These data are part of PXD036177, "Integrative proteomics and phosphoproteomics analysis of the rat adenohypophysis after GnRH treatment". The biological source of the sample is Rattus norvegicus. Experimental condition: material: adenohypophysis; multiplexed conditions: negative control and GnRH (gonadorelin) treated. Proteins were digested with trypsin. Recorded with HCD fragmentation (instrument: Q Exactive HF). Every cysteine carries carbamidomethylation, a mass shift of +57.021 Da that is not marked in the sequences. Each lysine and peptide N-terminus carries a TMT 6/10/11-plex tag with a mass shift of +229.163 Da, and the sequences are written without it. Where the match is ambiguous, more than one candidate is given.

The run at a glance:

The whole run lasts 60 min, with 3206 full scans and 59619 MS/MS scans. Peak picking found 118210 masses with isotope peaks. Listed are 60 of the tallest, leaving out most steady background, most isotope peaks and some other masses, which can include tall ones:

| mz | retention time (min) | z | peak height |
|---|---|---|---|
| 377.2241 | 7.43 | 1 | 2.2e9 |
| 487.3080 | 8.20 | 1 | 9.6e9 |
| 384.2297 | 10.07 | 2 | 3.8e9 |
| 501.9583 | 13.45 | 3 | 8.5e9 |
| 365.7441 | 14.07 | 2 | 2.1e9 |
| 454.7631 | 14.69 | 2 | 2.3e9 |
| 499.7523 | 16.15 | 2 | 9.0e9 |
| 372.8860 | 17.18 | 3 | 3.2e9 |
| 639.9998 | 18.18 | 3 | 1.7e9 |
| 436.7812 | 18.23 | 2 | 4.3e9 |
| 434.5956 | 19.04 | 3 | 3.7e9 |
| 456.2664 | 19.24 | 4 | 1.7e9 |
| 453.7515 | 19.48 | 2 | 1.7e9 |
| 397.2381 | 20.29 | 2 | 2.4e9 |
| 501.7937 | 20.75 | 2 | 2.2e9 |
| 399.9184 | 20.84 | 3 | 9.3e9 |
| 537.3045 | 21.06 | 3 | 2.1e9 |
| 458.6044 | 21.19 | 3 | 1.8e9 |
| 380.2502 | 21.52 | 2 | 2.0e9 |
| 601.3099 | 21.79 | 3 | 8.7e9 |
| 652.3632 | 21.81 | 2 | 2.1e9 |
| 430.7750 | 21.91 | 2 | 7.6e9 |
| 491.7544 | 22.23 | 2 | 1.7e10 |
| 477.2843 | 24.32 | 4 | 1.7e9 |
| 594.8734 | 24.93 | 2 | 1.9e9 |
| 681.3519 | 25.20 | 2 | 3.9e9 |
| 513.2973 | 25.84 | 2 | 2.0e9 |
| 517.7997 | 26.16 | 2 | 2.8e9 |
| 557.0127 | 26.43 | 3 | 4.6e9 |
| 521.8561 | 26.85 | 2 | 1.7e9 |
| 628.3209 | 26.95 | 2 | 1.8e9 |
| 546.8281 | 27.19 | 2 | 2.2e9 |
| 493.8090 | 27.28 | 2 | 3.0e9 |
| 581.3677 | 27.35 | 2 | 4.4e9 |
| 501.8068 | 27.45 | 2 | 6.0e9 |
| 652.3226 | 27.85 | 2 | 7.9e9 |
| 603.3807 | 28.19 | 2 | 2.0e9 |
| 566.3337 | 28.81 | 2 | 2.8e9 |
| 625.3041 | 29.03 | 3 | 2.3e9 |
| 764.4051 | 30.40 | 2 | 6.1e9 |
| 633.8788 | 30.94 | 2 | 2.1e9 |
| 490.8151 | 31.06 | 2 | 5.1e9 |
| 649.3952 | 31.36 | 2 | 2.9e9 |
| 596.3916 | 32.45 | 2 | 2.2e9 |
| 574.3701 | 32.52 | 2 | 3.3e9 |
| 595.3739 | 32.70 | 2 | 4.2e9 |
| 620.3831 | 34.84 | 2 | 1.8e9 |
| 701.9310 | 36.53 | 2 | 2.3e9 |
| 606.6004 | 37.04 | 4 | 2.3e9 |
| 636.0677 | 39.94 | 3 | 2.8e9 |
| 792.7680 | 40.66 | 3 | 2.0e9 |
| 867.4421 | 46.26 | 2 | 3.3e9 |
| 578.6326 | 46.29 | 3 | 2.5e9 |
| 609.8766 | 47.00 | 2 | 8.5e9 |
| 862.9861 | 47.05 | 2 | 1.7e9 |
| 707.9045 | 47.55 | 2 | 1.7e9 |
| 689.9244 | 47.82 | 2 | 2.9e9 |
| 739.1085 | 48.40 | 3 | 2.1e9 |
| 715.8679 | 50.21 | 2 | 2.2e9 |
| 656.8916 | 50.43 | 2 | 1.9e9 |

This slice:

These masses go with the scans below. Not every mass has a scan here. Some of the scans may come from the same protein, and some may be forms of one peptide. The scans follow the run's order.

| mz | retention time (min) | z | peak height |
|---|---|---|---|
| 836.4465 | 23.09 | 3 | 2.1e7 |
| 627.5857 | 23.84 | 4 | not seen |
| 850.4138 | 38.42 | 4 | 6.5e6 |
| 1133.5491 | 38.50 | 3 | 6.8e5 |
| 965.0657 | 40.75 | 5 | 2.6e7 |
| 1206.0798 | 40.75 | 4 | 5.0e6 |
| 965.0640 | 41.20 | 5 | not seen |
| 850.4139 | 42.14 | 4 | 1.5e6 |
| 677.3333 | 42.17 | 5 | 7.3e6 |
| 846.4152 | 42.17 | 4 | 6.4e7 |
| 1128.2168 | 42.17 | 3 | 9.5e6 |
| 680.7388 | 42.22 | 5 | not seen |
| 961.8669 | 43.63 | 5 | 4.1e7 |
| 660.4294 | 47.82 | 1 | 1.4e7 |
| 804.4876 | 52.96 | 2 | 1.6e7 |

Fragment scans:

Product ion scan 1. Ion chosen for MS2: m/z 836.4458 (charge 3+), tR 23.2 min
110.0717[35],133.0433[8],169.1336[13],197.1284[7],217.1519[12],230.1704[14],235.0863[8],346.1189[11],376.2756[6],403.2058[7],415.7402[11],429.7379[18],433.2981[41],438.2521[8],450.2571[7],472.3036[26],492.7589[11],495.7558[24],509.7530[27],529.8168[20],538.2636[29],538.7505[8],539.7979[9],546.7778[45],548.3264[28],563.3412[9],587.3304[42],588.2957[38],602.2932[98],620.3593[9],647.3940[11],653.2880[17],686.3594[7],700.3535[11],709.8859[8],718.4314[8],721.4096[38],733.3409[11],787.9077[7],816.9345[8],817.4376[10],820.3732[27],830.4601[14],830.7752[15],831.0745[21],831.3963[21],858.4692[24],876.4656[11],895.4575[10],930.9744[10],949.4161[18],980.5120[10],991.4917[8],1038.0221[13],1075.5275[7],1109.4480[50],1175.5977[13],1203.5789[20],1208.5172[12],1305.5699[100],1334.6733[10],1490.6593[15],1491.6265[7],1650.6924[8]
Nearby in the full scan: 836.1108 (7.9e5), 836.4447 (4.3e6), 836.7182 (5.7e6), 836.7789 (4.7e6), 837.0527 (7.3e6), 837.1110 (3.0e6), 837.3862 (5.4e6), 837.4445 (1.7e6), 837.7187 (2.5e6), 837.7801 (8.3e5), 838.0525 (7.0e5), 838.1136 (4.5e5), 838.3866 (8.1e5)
Possible identities: {"IQKDDDGQSESQAVN[Deamidated]GK": "99%"}
Protein: Chromogranin-A (Chga, P10354)
Fragment assignments: 376.2756 y1 +K | 433.2981 y2 +G | 217.1519 y2²⁺ | 548.3264 y3 +N[Deamidated] | 647.3940 y4 +V | 718.4314 y5 +A | 1334.6733 y11 | 472.3036 b4²⁺ | 529.8168 b5²⁺ +D | 587.3304 b6²⁺ +D | 787.9077 b10²⁺ | 895.4575 b12²⁺ +SQ | 930.9744 b13²⁺ +A | 980.5120 b14²⁺ +V | 1038.0221 b15²⁺ +N[Deamidated] | 830.7752 precursor-NH3³⁺ | 230.1704 whole tag

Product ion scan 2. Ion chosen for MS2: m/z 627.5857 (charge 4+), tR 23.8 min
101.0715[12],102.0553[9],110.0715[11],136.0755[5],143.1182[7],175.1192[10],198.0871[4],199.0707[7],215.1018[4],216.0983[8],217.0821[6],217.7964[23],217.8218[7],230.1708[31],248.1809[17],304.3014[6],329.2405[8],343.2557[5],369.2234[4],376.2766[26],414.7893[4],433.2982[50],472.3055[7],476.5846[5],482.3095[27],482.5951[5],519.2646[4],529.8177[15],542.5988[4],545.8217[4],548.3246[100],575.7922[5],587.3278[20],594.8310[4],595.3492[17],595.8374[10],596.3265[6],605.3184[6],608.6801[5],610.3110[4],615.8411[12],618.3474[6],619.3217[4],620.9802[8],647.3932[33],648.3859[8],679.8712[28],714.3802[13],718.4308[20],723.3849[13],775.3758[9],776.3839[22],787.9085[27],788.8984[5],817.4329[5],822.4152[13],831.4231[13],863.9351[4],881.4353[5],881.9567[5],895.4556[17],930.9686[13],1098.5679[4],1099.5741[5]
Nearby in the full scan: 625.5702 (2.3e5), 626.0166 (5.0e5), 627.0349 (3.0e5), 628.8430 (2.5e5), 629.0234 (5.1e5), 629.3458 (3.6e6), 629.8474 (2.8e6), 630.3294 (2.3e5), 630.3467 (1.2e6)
The same neutral mass as scan 1, in a different charge state. The peaks in common include that scan's b10²⁺, b12²⁺, b13²⁺, y1, y2, y3, y4 and y5.
Possible identities: {"IQKDDDGQSESQAVN[Deamidated]GK": "99%"}
Protein: Chromogranin-A (Chga, P10354)
Fragment assignments: 376.2766 y1 +K | 433.2982 y2 +G | 548.3246 y3 +N[Deamidated] | 647.3932 y4 +V | 718.4308 y5 +A | 343.2557 b1 +I | 414.7893 b3²⁺ +QK | 472.3055 b4²⁺ +D | 529.8177 b5²⁺ +D | 587.3278 b6²⁺ +D | 615.8411 b7²⁺ +G | 679.8712 b8²⁺ +Q | 723.3849 b9²⁺ +S | 787.9085 b10²⁺ +E | 831.4231 b11²⁺ +S | 895.4556 b12²⁺ +Q | 930.9686 b13²⁺ +A | 714.3802 b9-H2O²⁺ | 822.4152 b11-H2O²⁺ | 198.0871 int QS-H2O | 199.0707 int SE-H2O | 215.1018 int VN[Deamidated] | 216.0983 int QS | 217.0821 int SE | 101.0715 imm(Q) | 102.0553 imm(E) | 230.1708 whole tag

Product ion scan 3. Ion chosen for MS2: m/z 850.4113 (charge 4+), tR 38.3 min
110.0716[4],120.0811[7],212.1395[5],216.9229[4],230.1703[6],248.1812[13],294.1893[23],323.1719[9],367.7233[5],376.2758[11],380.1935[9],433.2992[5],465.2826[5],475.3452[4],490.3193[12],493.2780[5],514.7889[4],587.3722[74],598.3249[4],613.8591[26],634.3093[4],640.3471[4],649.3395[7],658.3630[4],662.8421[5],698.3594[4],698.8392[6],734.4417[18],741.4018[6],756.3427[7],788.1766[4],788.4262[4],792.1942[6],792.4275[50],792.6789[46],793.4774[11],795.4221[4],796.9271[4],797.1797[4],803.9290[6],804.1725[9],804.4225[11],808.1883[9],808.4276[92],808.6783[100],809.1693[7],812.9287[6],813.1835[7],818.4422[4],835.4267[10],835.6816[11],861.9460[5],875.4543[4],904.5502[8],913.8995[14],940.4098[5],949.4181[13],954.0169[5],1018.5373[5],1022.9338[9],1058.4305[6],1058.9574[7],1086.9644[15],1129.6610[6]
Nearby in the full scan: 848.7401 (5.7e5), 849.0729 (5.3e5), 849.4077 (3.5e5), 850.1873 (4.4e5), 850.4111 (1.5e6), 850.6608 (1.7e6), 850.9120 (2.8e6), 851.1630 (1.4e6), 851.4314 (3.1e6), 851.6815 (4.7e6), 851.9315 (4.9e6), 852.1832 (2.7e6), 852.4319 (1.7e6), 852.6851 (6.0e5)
Possible identities: {"GELEHSQQEEDGEEAM[Oxidation]AGPPQGLFPGGK": "99%"}
Protein: Chromogranin-A (Chga, P10354)
Fragment assignments: 376.2758 y1 +K | 433.2992 y2 +G | 490.3193 y3 +G | 587.3722 y4 +P | 294.1893 y4²⁺ | 734.4417 y5 +F | 367.7233 y5²⁺ | 904.5502 y7 +GL | 1129.6610 y9 +PQ | 613.8591 y10²⁺ +P | 658.3630 b4 | 795.4221 b5 +H | 634.3093 b9²⁺ | 698.8392 b10²⁺ +E | 756.3427 b11²⁺ +D | 913.8995 b14²⁺ +GEE | 949.4181 b15²⁺ +A | 1022.9338 b16²⁺ +M[Oxidation] | 1086.9644 b18²⁺ +AG | 640.3471 b4-H2O | 940.4098 b15-H2O²⁺ | 323.1719 int PPQ | 380.1935 int LEH | 493.2780 int PPQGL | 110.0716 imm(H) | 120.0811 imm(F) | 230.1703 whole tag

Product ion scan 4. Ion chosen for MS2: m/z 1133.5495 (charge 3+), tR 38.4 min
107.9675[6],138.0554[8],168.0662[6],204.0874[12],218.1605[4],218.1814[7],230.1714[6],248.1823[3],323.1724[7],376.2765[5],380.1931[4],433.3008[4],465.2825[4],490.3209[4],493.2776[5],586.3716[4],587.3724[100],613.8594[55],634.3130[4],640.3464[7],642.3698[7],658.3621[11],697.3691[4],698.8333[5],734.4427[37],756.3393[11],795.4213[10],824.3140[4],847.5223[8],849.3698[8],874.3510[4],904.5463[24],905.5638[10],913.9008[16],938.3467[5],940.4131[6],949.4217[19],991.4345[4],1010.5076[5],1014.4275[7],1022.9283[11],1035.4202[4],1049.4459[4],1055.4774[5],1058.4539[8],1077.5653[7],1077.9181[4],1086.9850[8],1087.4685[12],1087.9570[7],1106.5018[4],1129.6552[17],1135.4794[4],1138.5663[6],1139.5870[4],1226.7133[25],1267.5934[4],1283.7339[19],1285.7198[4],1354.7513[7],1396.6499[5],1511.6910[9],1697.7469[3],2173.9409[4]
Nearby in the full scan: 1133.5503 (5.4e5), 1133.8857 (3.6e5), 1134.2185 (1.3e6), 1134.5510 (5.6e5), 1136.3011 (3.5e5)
The same neutral mass as scan 3, in a different charge state and at about the same time. Recurring here: that scan's y1, y2, y3, y4, y5, y7, y9 and y10²⁺.
Possible identities: {"GELEHSQQEEDGEEAM[Oxidation]AGPPQGLFPGGK": "99%"}
Protein: Chromogranin-A (Chga, P10354)
Fragment assignments: 376.2765 y1 +K | 433.3008 y2 +G | 490.3209 y3 +G | 587.3724 y4 +P | 734.4427 y5 +F | 847.5223 y6 +L | 904.5463 y7 +G | 1129.6552 y9 +PQ | 1226.7133 y10 +P | 613.8594 y10²⁺ | 1283.7339 y11 +G | 642.3698 y11²⁺ | 1354.7513 y12 +A | 658.3621 b4 | 795.4213 b5 +H | 1010.5076 b7 +SQ | 1138.5663 b8 +Q | 1267.5934 b9 +E | 634.3130 b9²⁺ | 1396.6499 b10 +E | 698.8333 b10²⁺ | 1511.6910 b11 +D | 756.3393 b11²⁺ | 1697.7469 b13 +GE | 849.3698 b13²⁺ | 913.9008 b14²⁺ +E | 949.4217 b15²⁺ +A | 1022.9283 b16²⁺ +M[Oxidation] | 1058.4539 b17²⁺ +A | 1135.4794 b19²⁺ +GP | 640.3464 b4-H2O | 940.4131 b15-H2O²⁺ | 1014.4275 b16-NH3²⁺ | 1049.4459 b17-H2O²⁺ | 323.1724 int PPQ | 380.1931 int LEH | 493.2776 int PPQGL | 230.1714 whole tag

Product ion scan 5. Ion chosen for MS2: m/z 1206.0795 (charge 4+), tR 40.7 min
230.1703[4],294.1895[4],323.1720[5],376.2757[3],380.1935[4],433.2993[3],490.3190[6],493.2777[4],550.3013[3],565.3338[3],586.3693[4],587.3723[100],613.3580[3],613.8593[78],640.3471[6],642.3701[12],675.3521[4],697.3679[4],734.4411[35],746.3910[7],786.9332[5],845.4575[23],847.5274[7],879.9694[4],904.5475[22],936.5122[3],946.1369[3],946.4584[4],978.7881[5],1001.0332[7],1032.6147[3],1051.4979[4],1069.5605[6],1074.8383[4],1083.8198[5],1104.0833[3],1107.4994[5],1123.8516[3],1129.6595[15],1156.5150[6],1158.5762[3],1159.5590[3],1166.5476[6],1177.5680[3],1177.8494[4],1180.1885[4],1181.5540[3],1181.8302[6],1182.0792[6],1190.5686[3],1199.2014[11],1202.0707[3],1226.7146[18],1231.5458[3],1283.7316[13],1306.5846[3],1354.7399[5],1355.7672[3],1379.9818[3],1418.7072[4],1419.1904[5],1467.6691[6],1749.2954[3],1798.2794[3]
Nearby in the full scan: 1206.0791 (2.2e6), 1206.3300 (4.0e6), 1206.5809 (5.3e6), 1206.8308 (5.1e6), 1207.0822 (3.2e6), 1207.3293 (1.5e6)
Against scan 4, the neutral mass is about 1422.66 Da heavier. Shared peaks include scan 4's y5, y6, y7, y9, y10, y10²⁺, y11 and y11²⁺. Moved by the same mass, divided by the ion's charge: scan 4's b11²⁺ to 1467.6691 (b23²⁺ here).
Possible identities: {"TGASEAVPSEGKGELEHS[Phospho]QQEEDGEEAM[Oxidation]AGPPQGLFPGGK": "85%"}
Protein: Chromogranin-A (Chga, P10354)
Fragment assignments: 376.2757 y1 +K | 433.2993 y2 +G | 490.3190 y3 +G | 587.3723 y4 +P | 294.1895 y4²⁺ | 734.4411 y5 +F | 847.5274 y6 +L | 904.5475 y7 +G | 1032.6147 y8 +Q | 1129.6595 y9 +P | 565.3338 y9²⁺ | 1226.7146 y10 +P | 613.8593 y10²⁺ | 1283.7316 y11 +G | 642.3701 y11²⁺ | 675.3521 b5 | 746.3910 b6 +A | 845.4575 b7 +V | 1158.5762 b10 +PSE | 786.9332 b12²⁺ +GK | 879.9694 b14²⁺ +GE | 936.5122 b15²⁺ +L | 1001.0332 b16²⁺ +E | 1069.5605 b17²⁺ +H | 1467.6691 b23²⁺ | 978.7881 b23³⁺ | 1083.8198 b26³⁺ +GEE | 1107.4994 b27³⁺ +A | 1156.5150 b28³⁺ +M[Oxidation] | 1180.1885 b29³⁺ +A | 1798.2794 b30²⁺ +G | 1199.2014 b30³⁺ | 1231.5458 b31³⁺ +P | 1306.5846 b33³⁺ +PQ | 1104.0833 b18-H3PO4²⁺ | 1749.2954 b30-H3PO4²⁺ | 323.1720 int PPQ | 380.1935 int LEH | 493.2777 int PPQGL | 640.3471 int PPQGLF | 230.1703 whole tag

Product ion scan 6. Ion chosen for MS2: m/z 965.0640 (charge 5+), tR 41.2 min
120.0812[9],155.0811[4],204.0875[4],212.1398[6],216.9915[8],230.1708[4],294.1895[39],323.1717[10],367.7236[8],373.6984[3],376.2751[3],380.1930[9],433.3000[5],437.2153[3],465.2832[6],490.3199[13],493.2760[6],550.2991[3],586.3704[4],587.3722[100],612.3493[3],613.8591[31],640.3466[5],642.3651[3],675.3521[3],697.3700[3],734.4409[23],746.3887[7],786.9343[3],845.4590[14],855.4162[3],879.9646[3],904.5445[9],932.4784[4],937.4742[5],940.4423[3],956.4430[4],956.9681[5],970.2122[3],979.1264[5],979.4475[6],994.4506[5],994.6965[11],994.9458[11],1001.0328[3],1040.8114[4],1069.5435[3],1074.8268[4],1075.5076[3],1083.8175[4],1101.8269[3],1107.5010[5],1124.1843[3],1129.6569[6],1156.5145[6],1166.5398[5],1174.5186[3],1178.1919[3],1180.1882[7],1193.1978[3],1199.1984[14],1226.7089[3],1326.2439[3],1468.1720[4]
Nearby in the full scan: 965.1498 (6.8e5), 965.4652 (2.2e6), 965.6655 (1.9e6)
Same neutral mass as scan 5, at another charge and at about the same time. The peaks in common include scan 5's y4, y4²⁺, y5, y7, y9, y10, y10²⁺ and y11²⁺.
Possible identities: {"TGASEAVPSEGKGELEHS[Phospho]QQEEDGEEAM[Oxidation]AGPPQGLFPGGK": "60%", "TGASEAVPSEGKGELEH[Oxidation]S[Phospho]QQEEDGEEAMAGPPQGLFPGGK": "5%"}
The fragments leave the site open.
Protein: Chromogranin-A (Chga, P10354), if the peptide is right
Fragment assignments for the first candidate: 376.2751 y1 +K | 433.3000 y2 +G | 490.3199 y3 +G | 587.3722 y4 +P | 294.1895 y4²⁺ | 734.4409 y5 +F | 367.7236 y5²⁺ | 904.5445 y7 +GL | 1129.6569 y9 +PQ | 1226.7089 y10 +P | 613.8591 y10²⁺ | 642.3651 y11²⁺ +G | 675.3521 b5 | 746.3887 b6 +A | 845.4590 b7 +V | 786.9343 b12²⁺ | 879.9646 b14²⁺ +GE | 1001.0328 b16²⁺ +LE | 940.4423 b22³⁺ | 1040.8114 b25³⁺ +DGE | 1083.8175 b26³⁺ +E | 1107.5010 b27³⁺ +A | 1156.5145 b28³⁺ +M[Oxidation] | 1180.1882 b29³⁺ +A | 1199.1984 b30³⁺ +G | 155.0811 int GP | 323.1717 int PPQ | 380.1930 int LEH | 493.2760 int PPQGL | 640.3466 int PPQGLF | 120.0812 imm(F) | 230.1708 whole tag

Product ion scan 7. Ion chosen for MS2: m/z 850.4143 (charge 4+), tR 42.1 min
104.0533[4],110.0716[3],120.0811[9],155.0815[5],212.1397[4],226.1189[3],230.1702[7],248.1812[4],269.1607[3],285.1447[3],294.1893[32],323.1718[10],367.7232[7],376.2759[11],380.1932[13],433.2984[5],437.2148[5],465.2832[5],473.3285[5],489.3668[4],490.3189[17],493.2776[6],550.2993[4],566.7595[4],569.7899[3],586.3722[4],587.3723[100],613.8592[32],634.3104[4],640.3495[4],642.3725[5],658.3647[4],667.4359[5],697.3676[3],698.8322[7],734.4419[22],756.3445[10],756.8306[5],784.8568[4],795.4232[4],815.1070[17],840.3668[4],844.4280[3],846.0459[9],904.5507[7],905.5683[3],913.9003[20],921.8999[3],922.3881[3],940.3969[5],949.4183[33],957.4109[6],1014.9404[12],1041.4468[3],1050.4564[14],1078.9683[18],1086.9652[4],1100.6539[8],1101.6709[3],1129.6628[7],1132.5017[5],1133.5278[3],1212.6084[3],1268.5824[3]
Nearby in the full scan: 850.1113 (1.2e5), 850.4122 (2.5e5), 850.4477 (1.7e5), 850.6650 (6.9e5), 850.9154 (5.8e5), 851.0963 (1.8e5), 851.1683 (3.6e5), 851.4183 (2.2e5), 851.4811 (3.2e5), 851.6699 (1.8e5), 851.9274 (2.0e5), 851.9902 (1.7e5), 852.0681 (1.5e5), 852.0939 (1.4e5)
Same neutral mass as scan 4, at another charge, but 4 min later. Recurring here: that scan's y2, y3, y4, y5, y7, y9, y10²⁺ and y11²⁺.
Possible identities: {"GELEHSQQEEDGEEAM[Oxidation]AGPPQGLFPGGK": "99%"}
Protein: Chromogranin-A (Chga, P10354)
Fragment assignments: 376.2759 y1 +K | 433.2984 y2 +G | 490.3189 y3 +G | 587.3723 y4 +P | 294.1893 y4²⁺ | 734.4419 y5 +F | 367.7232 y5²⁺ | 904.5507 y7 +GL | 1129.6628 y9 +PQ | 613.8592 y10²⁺ +P | 642.3725 y11²⁺ +G | 658.3647 b4 | 795.4232 b5 +H | 569.7899 b8²⁺ +SQQ | 634.3104 b9²⁺ +E | 698.8322 b10²⁺ +E | 756.3445 b11²⁺ +D | 784.8568 b12²⁺ +G | 913.9003 b14²⁺ +EE | 949.4183 b15²⁺ +A | 1086.9652 b18²⁺ +M[Oxidation]AG | 640.3495 b4-H2O | 840.3668 b13-H2O²⁺ | 155.0815 int GP | 226.1189 int PQ | 323.1718 int PPQ | 380.1932 int LEH | 493.2776 int PPQGL | 104.0533 imm(M) | 110.0716 imm(H) | 120.0811 imm(F) | 230.1702 whole tag

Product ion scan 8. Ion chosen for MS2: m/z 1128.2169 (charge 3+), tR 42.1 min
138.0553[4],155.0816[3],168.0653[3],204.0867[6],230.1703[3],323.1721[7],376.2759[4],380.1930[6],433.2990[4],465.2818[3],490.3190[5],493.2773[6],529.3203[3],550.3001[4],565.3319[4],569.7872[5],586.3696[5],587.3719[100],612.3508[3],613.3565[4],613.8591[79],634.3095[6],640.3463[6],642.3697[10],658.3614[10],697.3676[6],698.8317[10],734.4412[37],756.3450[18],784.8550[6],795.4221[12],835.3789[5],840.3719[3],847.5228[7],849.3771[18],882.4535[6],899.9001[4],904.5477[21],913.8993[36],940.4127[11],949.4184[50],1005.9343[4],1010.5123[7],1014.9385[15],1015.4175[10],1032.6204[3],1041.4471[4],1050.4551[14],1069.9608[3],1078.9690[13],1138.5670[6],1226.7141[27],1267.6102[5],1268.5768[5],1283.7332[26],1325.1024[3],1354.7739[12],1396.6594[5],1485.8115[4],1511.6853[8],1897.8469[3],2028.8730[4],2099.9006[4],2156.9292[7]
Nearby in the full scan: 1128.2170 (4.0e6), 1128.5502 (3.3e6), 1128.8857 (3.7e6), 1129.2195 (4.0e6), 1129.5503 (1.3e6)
Against scan 3, this peptide measures about 15.99 Da lighter. Recurring here: that scan's b15²⁺, y1, y2, y3, y4, y5, y7 and y10²⁺. Moved by the same mass, divided by the ion's charge: that scan's b16²⁺ to 1014.9385, b18²⁺ to 1078.9690.
Possible identities: {"GELEHSQQEEDGEEAMAGPPQGLFPGGK": "99%"}
Protein: Chromogranin-A (Chga, P10354)
Fragment assignments: 376.2759 y1 +K | 433.2990 y2 +G | 490.3190 y3 +G | 587.3719 y4 +P | 734.4412 y5 +F | 847.5228 y6 +L | 904.5477 y7 +G | 565.3319 y9²⁺ +PQ | 1226.7141 y10 +P | 613.8591 y10²⁺ | 1283.7332 y11 +G | 642.3697 y11²⁺ | 1354.7739 y12 +A | 1485.8115 y13 +M | 529.3203 b3 +GEL | 658.3614 b4 +E | 795.4221 b5 +H | 882.4535 b6 +S | 1010.5123 b7 +Q | 1138.5670 b8 +Q | 569.7872 b8²⁺ | 1267.6102 b9 +E | 634.3095 b9²⁺ | 1396.6594 b10 +E | 698.8317 b10²⁺ | 1511.6853 b11 +D | 756.3450 b11²⁺ | 784.8550 b12²⁺ +G | 849.3771 b13²⁺ +E | 913.8993 b14²⁺ +E | 949.4184 b15²⁺ +A | 2028.8730 b16 +M | 1014.9385 b16²⁺ | 2099.9006 b17 +A | 1050.4551 b17²⁺ | 2156.9292 b18 +G | 1078.9690 b18²⁺ | 1325.1024 b23²⁺ | 640.3463 b4-H2O | 840.3719 b13-H2O²⁺ | 940.4127 b15-H2O²⁺ | 1005.9343 b16-H2O²⁺ | 1041.4471 b17-H2O²⁺ | 1069.9608 b18-H2O²⁺ | 155.0816 int GP | 323.1721 int PPQ | 380.1930 int LEH | 493.2773 int PPQGL | 230.1703 whole tag

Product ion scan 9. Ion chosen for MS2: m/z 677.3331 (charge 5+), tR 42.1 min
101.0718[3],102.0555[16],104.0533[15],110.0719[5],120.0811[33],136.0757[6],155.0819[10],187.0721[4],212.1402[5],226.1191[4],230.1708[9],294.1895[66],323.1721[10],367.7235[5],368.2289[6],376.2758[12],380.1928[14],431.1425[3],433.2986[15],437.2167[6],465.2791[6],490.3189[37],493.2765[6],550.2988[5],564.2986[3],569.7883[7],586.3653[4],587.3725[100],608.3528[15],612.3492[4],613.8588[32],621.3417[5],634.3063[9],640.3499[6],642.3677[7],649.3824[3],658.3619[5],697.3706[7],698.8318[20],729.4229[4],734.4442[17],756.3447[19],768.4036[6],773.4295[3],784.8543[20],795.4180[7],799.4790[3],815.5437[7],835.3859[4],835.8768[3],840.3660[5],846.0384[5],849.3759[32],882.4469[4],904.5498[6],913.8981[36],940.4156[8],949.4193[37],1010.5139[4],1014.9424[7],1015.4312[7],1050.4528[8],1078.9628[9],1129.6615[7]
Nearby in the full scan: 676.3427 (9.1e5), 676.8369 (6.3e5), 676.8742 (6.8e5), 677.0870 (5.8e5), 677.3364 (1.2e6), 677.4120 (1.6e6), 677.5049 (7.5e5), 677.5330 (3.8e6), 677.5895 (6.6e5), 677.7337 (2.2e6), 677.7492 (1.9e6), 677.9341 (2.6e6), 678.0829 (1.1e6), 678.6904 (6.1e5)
The same neutral mass as scan 8, in a different charge state and at about the same time. The peaks in common include that scan's y1, y2, y3, y4, y5, y7, y10²⁺ and y11²⁺.
Possible identities: {"GELEHSQQEEDGEEAMAGPPQGLFPGGK": "99%"}
Protein: Chromogranin-A (Chga, P10354)
Fragment assignments: 376.2758 y1 +K | 433.2986 y2 +G | 490.3189 y3 +G | 587.3725 y4 +P | 294.1895 y4²⁺ | 734.4442 y5 +F | 367.7235 y5²⁺ | 904.5498 y7 +GL | 1129.6615 y9 +PQ | 613.8588 y10²⁺ +P | 642.3677 y11²⁺ +G | 658.3619 b4 | 795.4180 b5 +H | 882.4469 b6 +S | 1010.5139 b7 +Q | 569.7883 b8²⁺ +Q | 634.3063 b9²⁺ +E | 698.8318 b10²⁺ +E | 756.3447 b11²⁺ +D | 784.8543 b12²⁺ +G | 849.3759 b13²⁺ +E | 913.8981 b14²⁺ +E | 949.4193 b15²⁺ +A | 1014.9424 b16²⁺ +M | 1050.4528 b17²⁺ +A | 1078.9628 b18²⁺ +G | 640.3499 b4-H2O | 840.3660 b13-H2O²⁺ | 940.4156 b15-H2O²⁺ | 155.0819 int GP | 187.0721 int GE | 226.1191 int PQ | 323.1721 int PPQ | 380.1928 int LEH | 431.1425 int EEDG | 493.2765 int PPQGL | 101.0718 imm(Q) | 102.0555 imm(E) | 104.0533 imm(M) | 110.0719 imm(H) | 120.0811 imm(F) | 230.1708 whole tag

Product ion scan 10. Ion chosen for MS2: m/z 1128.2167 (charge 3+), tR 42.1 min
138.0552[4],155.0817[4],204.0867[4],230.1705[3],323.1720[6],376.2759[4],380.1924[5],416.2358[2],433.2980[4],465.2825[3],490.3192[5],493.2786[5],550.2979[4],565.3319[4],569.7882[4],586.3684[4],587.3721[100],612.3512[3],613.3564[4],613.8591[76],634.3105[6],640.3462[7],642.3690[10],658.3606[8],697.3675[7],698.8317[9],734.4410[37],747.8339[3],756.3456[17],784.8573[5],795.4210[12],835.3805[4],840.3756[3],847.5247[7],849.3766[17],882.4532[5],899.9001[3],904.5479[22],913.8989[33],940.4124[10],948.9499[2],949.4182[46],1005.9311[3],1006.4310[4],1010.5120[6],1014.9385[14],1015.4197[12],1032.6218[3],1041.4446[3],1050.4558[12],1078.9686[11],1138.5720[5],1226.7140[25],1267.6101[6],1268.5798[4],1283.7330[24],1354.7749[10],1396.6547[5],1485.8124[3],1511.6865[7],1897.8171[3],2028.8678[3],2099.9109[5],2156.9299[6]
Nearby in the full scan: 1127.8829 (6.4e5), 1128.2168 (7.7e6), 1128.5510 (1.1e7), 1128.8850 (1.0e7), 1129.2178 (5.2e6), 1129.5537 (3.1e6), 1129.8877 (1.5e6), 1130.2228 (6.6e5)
Same precursor as scan 8 and at about the same time. Recurring here: that scan's y7, y9²⁺, y10, y10²⁺, y11, y11²⁺, y12 and y13.
Possible identities: {"GELEHSQQEEDGEEAMAGPPQGLFPGGK": "99%"}
Protein: Chromogranin-A (Chga, P10354)
Fragment assignments: 376.2759 y1 +K | 433.2980 y2 +G | 490.3192 y3 +G | 587.3721 y4 +P | 734.4410 y5 +F | 847.5247 y6 +L | 904.5479 y7 +G | 565.3319 y9²⁺ +PQ | 1226.7140 y10 +P | 613.8591 y10²⁺ | 1283.7330 y11 +G | 642.3690 y11²⁺ | 1354.7749 y12 +A | 1485.8124 y13 +M | 416.2358 b2 +GE | 658.3606 b4 +LE | 795.4210 b5 +H | 882.4532 b6 +S | 1010.5120 b7 +Q | 1138.5720 b8 +Q | 569.7882 b8²⁺ | 1267.6101 b9 +E | 634.3105 b9²⁺ | 1396.6547 b10 +E | 698.8317 b10²⁺ | 1511.6865 b11 +D | 756.3456 b11²⁺ | 784.8573 b12²⁺ +G | 849.3766 b13²⁺ +E | 913.8989 b14²⁺ +E | 1897.8171 b15 +A | 949.4182 b15²⁺ | 2028.8678 b16 +M | 1014.9385 b16²⁺ | 2099.9109 b17 +A | 1050.4558 b17²⁺ | 2156.9299 b18 +G | 1078.9686 b18²⁺ | 640.3462 b4-H2O | 747.8339 b11-NH3²⁺ | 840.3756 b13-H2O²⁺ | 940.4124 b15-H2O²⁺ | 1005.9311 b16-H2O²⁺ | 1006.4310 b16-NH3²⁺ | 1041.4446 b17-H2O²⁺ | 155.0817 int GP | 323.1720 int PPQ | 380.1924 int LEH | 493.2786 int PPQGL | 230.1705 whole tag

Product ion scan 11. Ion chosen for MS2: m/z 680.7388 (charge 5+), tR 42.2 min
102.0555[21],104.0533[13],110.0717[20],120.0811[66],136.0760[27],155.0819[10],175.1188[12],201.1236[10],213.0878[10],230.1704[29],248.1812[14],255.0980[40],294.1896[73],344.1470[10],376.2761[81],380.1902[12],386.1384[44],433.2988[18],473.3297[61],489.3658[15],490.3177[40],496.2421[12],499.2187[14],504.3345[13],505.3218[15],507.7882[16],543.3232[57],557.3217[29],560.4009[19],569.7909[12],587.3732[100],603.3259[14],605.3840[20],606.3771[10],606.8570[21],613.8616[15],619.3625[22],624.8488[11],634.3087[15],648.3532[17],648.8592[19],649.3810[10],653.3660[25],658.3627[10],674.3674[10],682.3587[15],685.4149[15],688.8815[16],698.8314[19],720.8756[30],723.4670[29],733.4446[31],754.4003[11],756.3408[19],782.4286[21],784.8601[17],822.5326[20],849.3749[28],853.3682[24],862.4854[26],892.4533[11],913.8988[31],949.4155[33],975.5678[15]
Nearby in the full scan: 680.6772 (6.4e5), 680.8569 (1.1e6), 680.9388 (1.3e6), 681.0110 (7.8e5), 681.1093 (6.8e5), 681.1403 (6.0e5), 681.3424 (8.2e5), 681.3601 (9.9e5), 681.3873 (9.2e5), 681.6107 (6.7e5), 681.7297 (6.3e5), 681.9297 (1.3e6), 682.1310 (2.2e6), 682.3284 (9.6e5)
Possible identities: {"GELEHSQQEEDGEEAM[Oxidation]AGPPQGLFPGGK selected as M+1": "75%", "GELEHSQQEEDGEEAMAGP[Oxidation]PQGLFPGGK selected as M+1": "5%", "GELEHSQQEEDGEEAMAGPP[Oxidation]QGLFPGGK selected as M+1": "5%"}
The fragments leave the site open.
Protein: Chromogranin-A (Chga, P10354)
Fragment assignments for the first candidate: 376.2761 y1 +K | 433.2988 y2 +G | 490.3177 y3 +G | 587.3732 y4 +P | 294.1896 y4²⁺ | 613.8616 y10²⁺ | 658.3627 b4 | 569.7909 b8²⁺ | 634.3087 b9²⁺ +E | 698.8314 b10²⁺ +E | 756.3408 b11²⁺ +D | 784.8601 b12²⁺ +G | 849.3749 b13²⁺ +E | 913.8988 b14²⁺ +E | 949.4155 b15²⁺ +A | 380.1902 int LEH | 102.0555 imm(E) | 104.0533 imm(M) | 110.0717 imm(H) | 120.0811 imm(F) | 230.1704 whole tag

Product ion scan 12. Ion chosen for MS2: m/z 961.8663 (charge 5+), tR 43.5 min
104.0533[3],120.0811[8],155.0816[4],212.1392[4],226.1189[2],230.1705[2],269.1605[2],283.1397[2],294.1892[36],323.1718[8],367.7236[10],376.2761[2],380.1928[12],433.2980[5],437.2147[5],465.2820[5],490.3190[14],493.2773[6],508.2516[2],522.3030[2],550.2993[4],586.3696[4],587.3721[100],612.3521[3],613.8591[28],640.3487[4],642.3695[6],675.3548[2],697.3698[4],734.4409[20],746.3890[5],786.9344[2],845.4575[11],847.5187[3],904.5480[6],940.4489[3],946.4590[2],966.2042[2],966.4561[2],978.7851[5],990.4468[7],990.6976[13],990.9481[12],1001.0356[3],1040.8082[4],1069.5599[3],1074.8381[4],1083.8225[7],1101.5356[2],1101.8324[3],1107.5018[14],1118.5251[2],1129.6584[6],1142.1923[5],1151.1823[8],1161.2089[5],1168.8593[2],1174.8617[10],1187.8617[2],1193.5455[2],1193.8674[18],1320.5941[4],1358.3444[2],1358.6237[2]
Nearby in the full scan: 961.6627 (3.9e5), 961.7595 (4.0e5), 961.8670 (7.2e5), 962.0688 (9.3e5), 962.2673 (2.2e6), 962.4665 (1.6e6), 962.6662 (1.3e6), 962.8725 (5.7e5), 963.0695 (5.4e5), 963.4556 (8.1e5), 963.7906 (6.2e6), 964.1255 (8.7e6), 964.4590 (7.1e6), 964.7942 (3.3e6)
Relative to scan 5, this peptide measures about 15.99 Da lighter. Shared peaks include that scan's y4, y4²⁺, y5, y6, y7, y9, y10²⁺ and y11²⁺. Moved by the same mass, divided by the ion's charge: that scan's b28³⁺ to 1151.1823, b29³⁺ to 1174.8617, b30³⁺ to 1193.8674.
Possible identities: {"TGASEAVPSEGKGELEHS[Phospho]QQEEDGEEAMAGPPQGLFPGGK": "75%"}
Protein: Chromogranin-A (Chga, P10354), if the peptide is right
Fragment assignments: 376.2761 y1 +K | 433.2980 y2 +G | 490.3190 y3 +G | 587.3721 y4 +P | 294.1892 y4²⁺ | 734.4409 y5 +F | 367.7236 y5²⁺ | 847.5187 y6 +L | 904.5480 y7 +G | 1129.6584 y9 +PQ | 613.8591 y10²⁺ +P | 642.3695 y11²⁺ +G | 675.3548 b5 | 746.3890 b6 +A | 845.4575 b7 +V | 786.9344 b12²⁺ | 1001.0356 b16²⁺ | 1069.5599 b17²⁺ +H | 940.4489 b22³⁺ | 978.7851 b23³⁺ +D | 1040.8082 b25³⁺ +GE | 1083.8225 b26³⁺ +E | 1107.5018 b27³⁺ +A | 1151.1823 b28³⁺ +M | 1174.8617 b29³⁺ +A | 1193.8674 b30³⁺ +G | 155.0816 int GP | 226.1189 int PQ | 283.1397 int PQG | 323.1718 int PPQ | 380.1928 int LEH | 493.2773 int PPQGL | 640.3487 int PPQGLF | 104.0533 imm(M) | 120.0811 imm(F) | 230.1705 whole tag

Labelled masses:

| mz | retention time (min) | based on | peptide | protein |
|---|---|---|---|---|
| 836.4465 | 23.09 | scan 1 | IQKDDDGQSESQAVN[Deamidated]GK | Chga |
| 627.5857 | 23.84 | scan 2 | IQKDDDGQSESQAVN[Deamidated]GK | Chga |
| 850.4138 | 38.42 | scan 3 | GELEHSQQEEDGEEAM[Oxidation]AGPPQGLFPGGK | Chga |
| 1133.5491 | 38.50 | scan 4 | GELEHSQQEEDGEEAM[Oxidation]AGPPQGLFPGGK | Chga |
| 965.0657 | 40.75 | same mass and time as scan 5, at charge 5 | TGASEAVPSEGKGELEHS[Phospho]QQEEDGEEAM[Oxidation]AGPPQGLFPGGK | Chga |
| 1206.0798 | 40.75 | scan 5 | TGASEAVPSEGKGELEHS[Phospho]QQEEDGEEAM[Oxidation]AGPPQGLFPGGK | Chga |
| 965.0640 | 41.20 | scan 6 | TGASEAVPSEGKGELEHS[Phospho]QQEEDGEEAM[Oxidation]AGPPQGLFPGGK (uncertain) | Chga, if the peptide is right |
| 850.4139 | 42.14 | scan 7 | GELEHSQQEEDGEEAM[Oxidation]AGPPQGLFPGGK | Chga |
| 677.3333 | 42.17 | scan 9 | GELEHSQQEEDGEEAMAGPPQGLFPGGK | Chga |
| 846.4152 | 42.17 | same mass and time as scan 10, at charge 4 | GELEHSQQEEDGEEAMAGPPQGLFPGGK | Chga |
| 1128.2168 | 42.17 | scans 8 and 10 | GELEHSQQEEDGEEAMAGPPQGLFPGGK | Chga |
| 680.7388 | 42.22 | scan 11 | GELEHSQQEEDGEEAM[Oxidation]AGPPQGLFPGGK selected as M+1 (site uncertain) | Chga |
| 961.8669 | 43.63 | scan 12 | TGASEAVPSEGKGELEHS[Phospho]QQEEDGEEAMAGPPQGLFPGGK (uncertain) | Chga, if the peptide is right |
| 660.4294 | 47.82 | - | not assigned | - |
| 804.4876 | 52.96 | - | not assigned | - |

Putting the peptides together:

- Scans 1, 2, 3, 4, 5, 7, 8, 9, 10 and 11: 3 peptides of Chromogranin-A (Chga, P10354). These scans cover residues 278-334 of its 466 residues. Scans 6 and 12 may belong here too.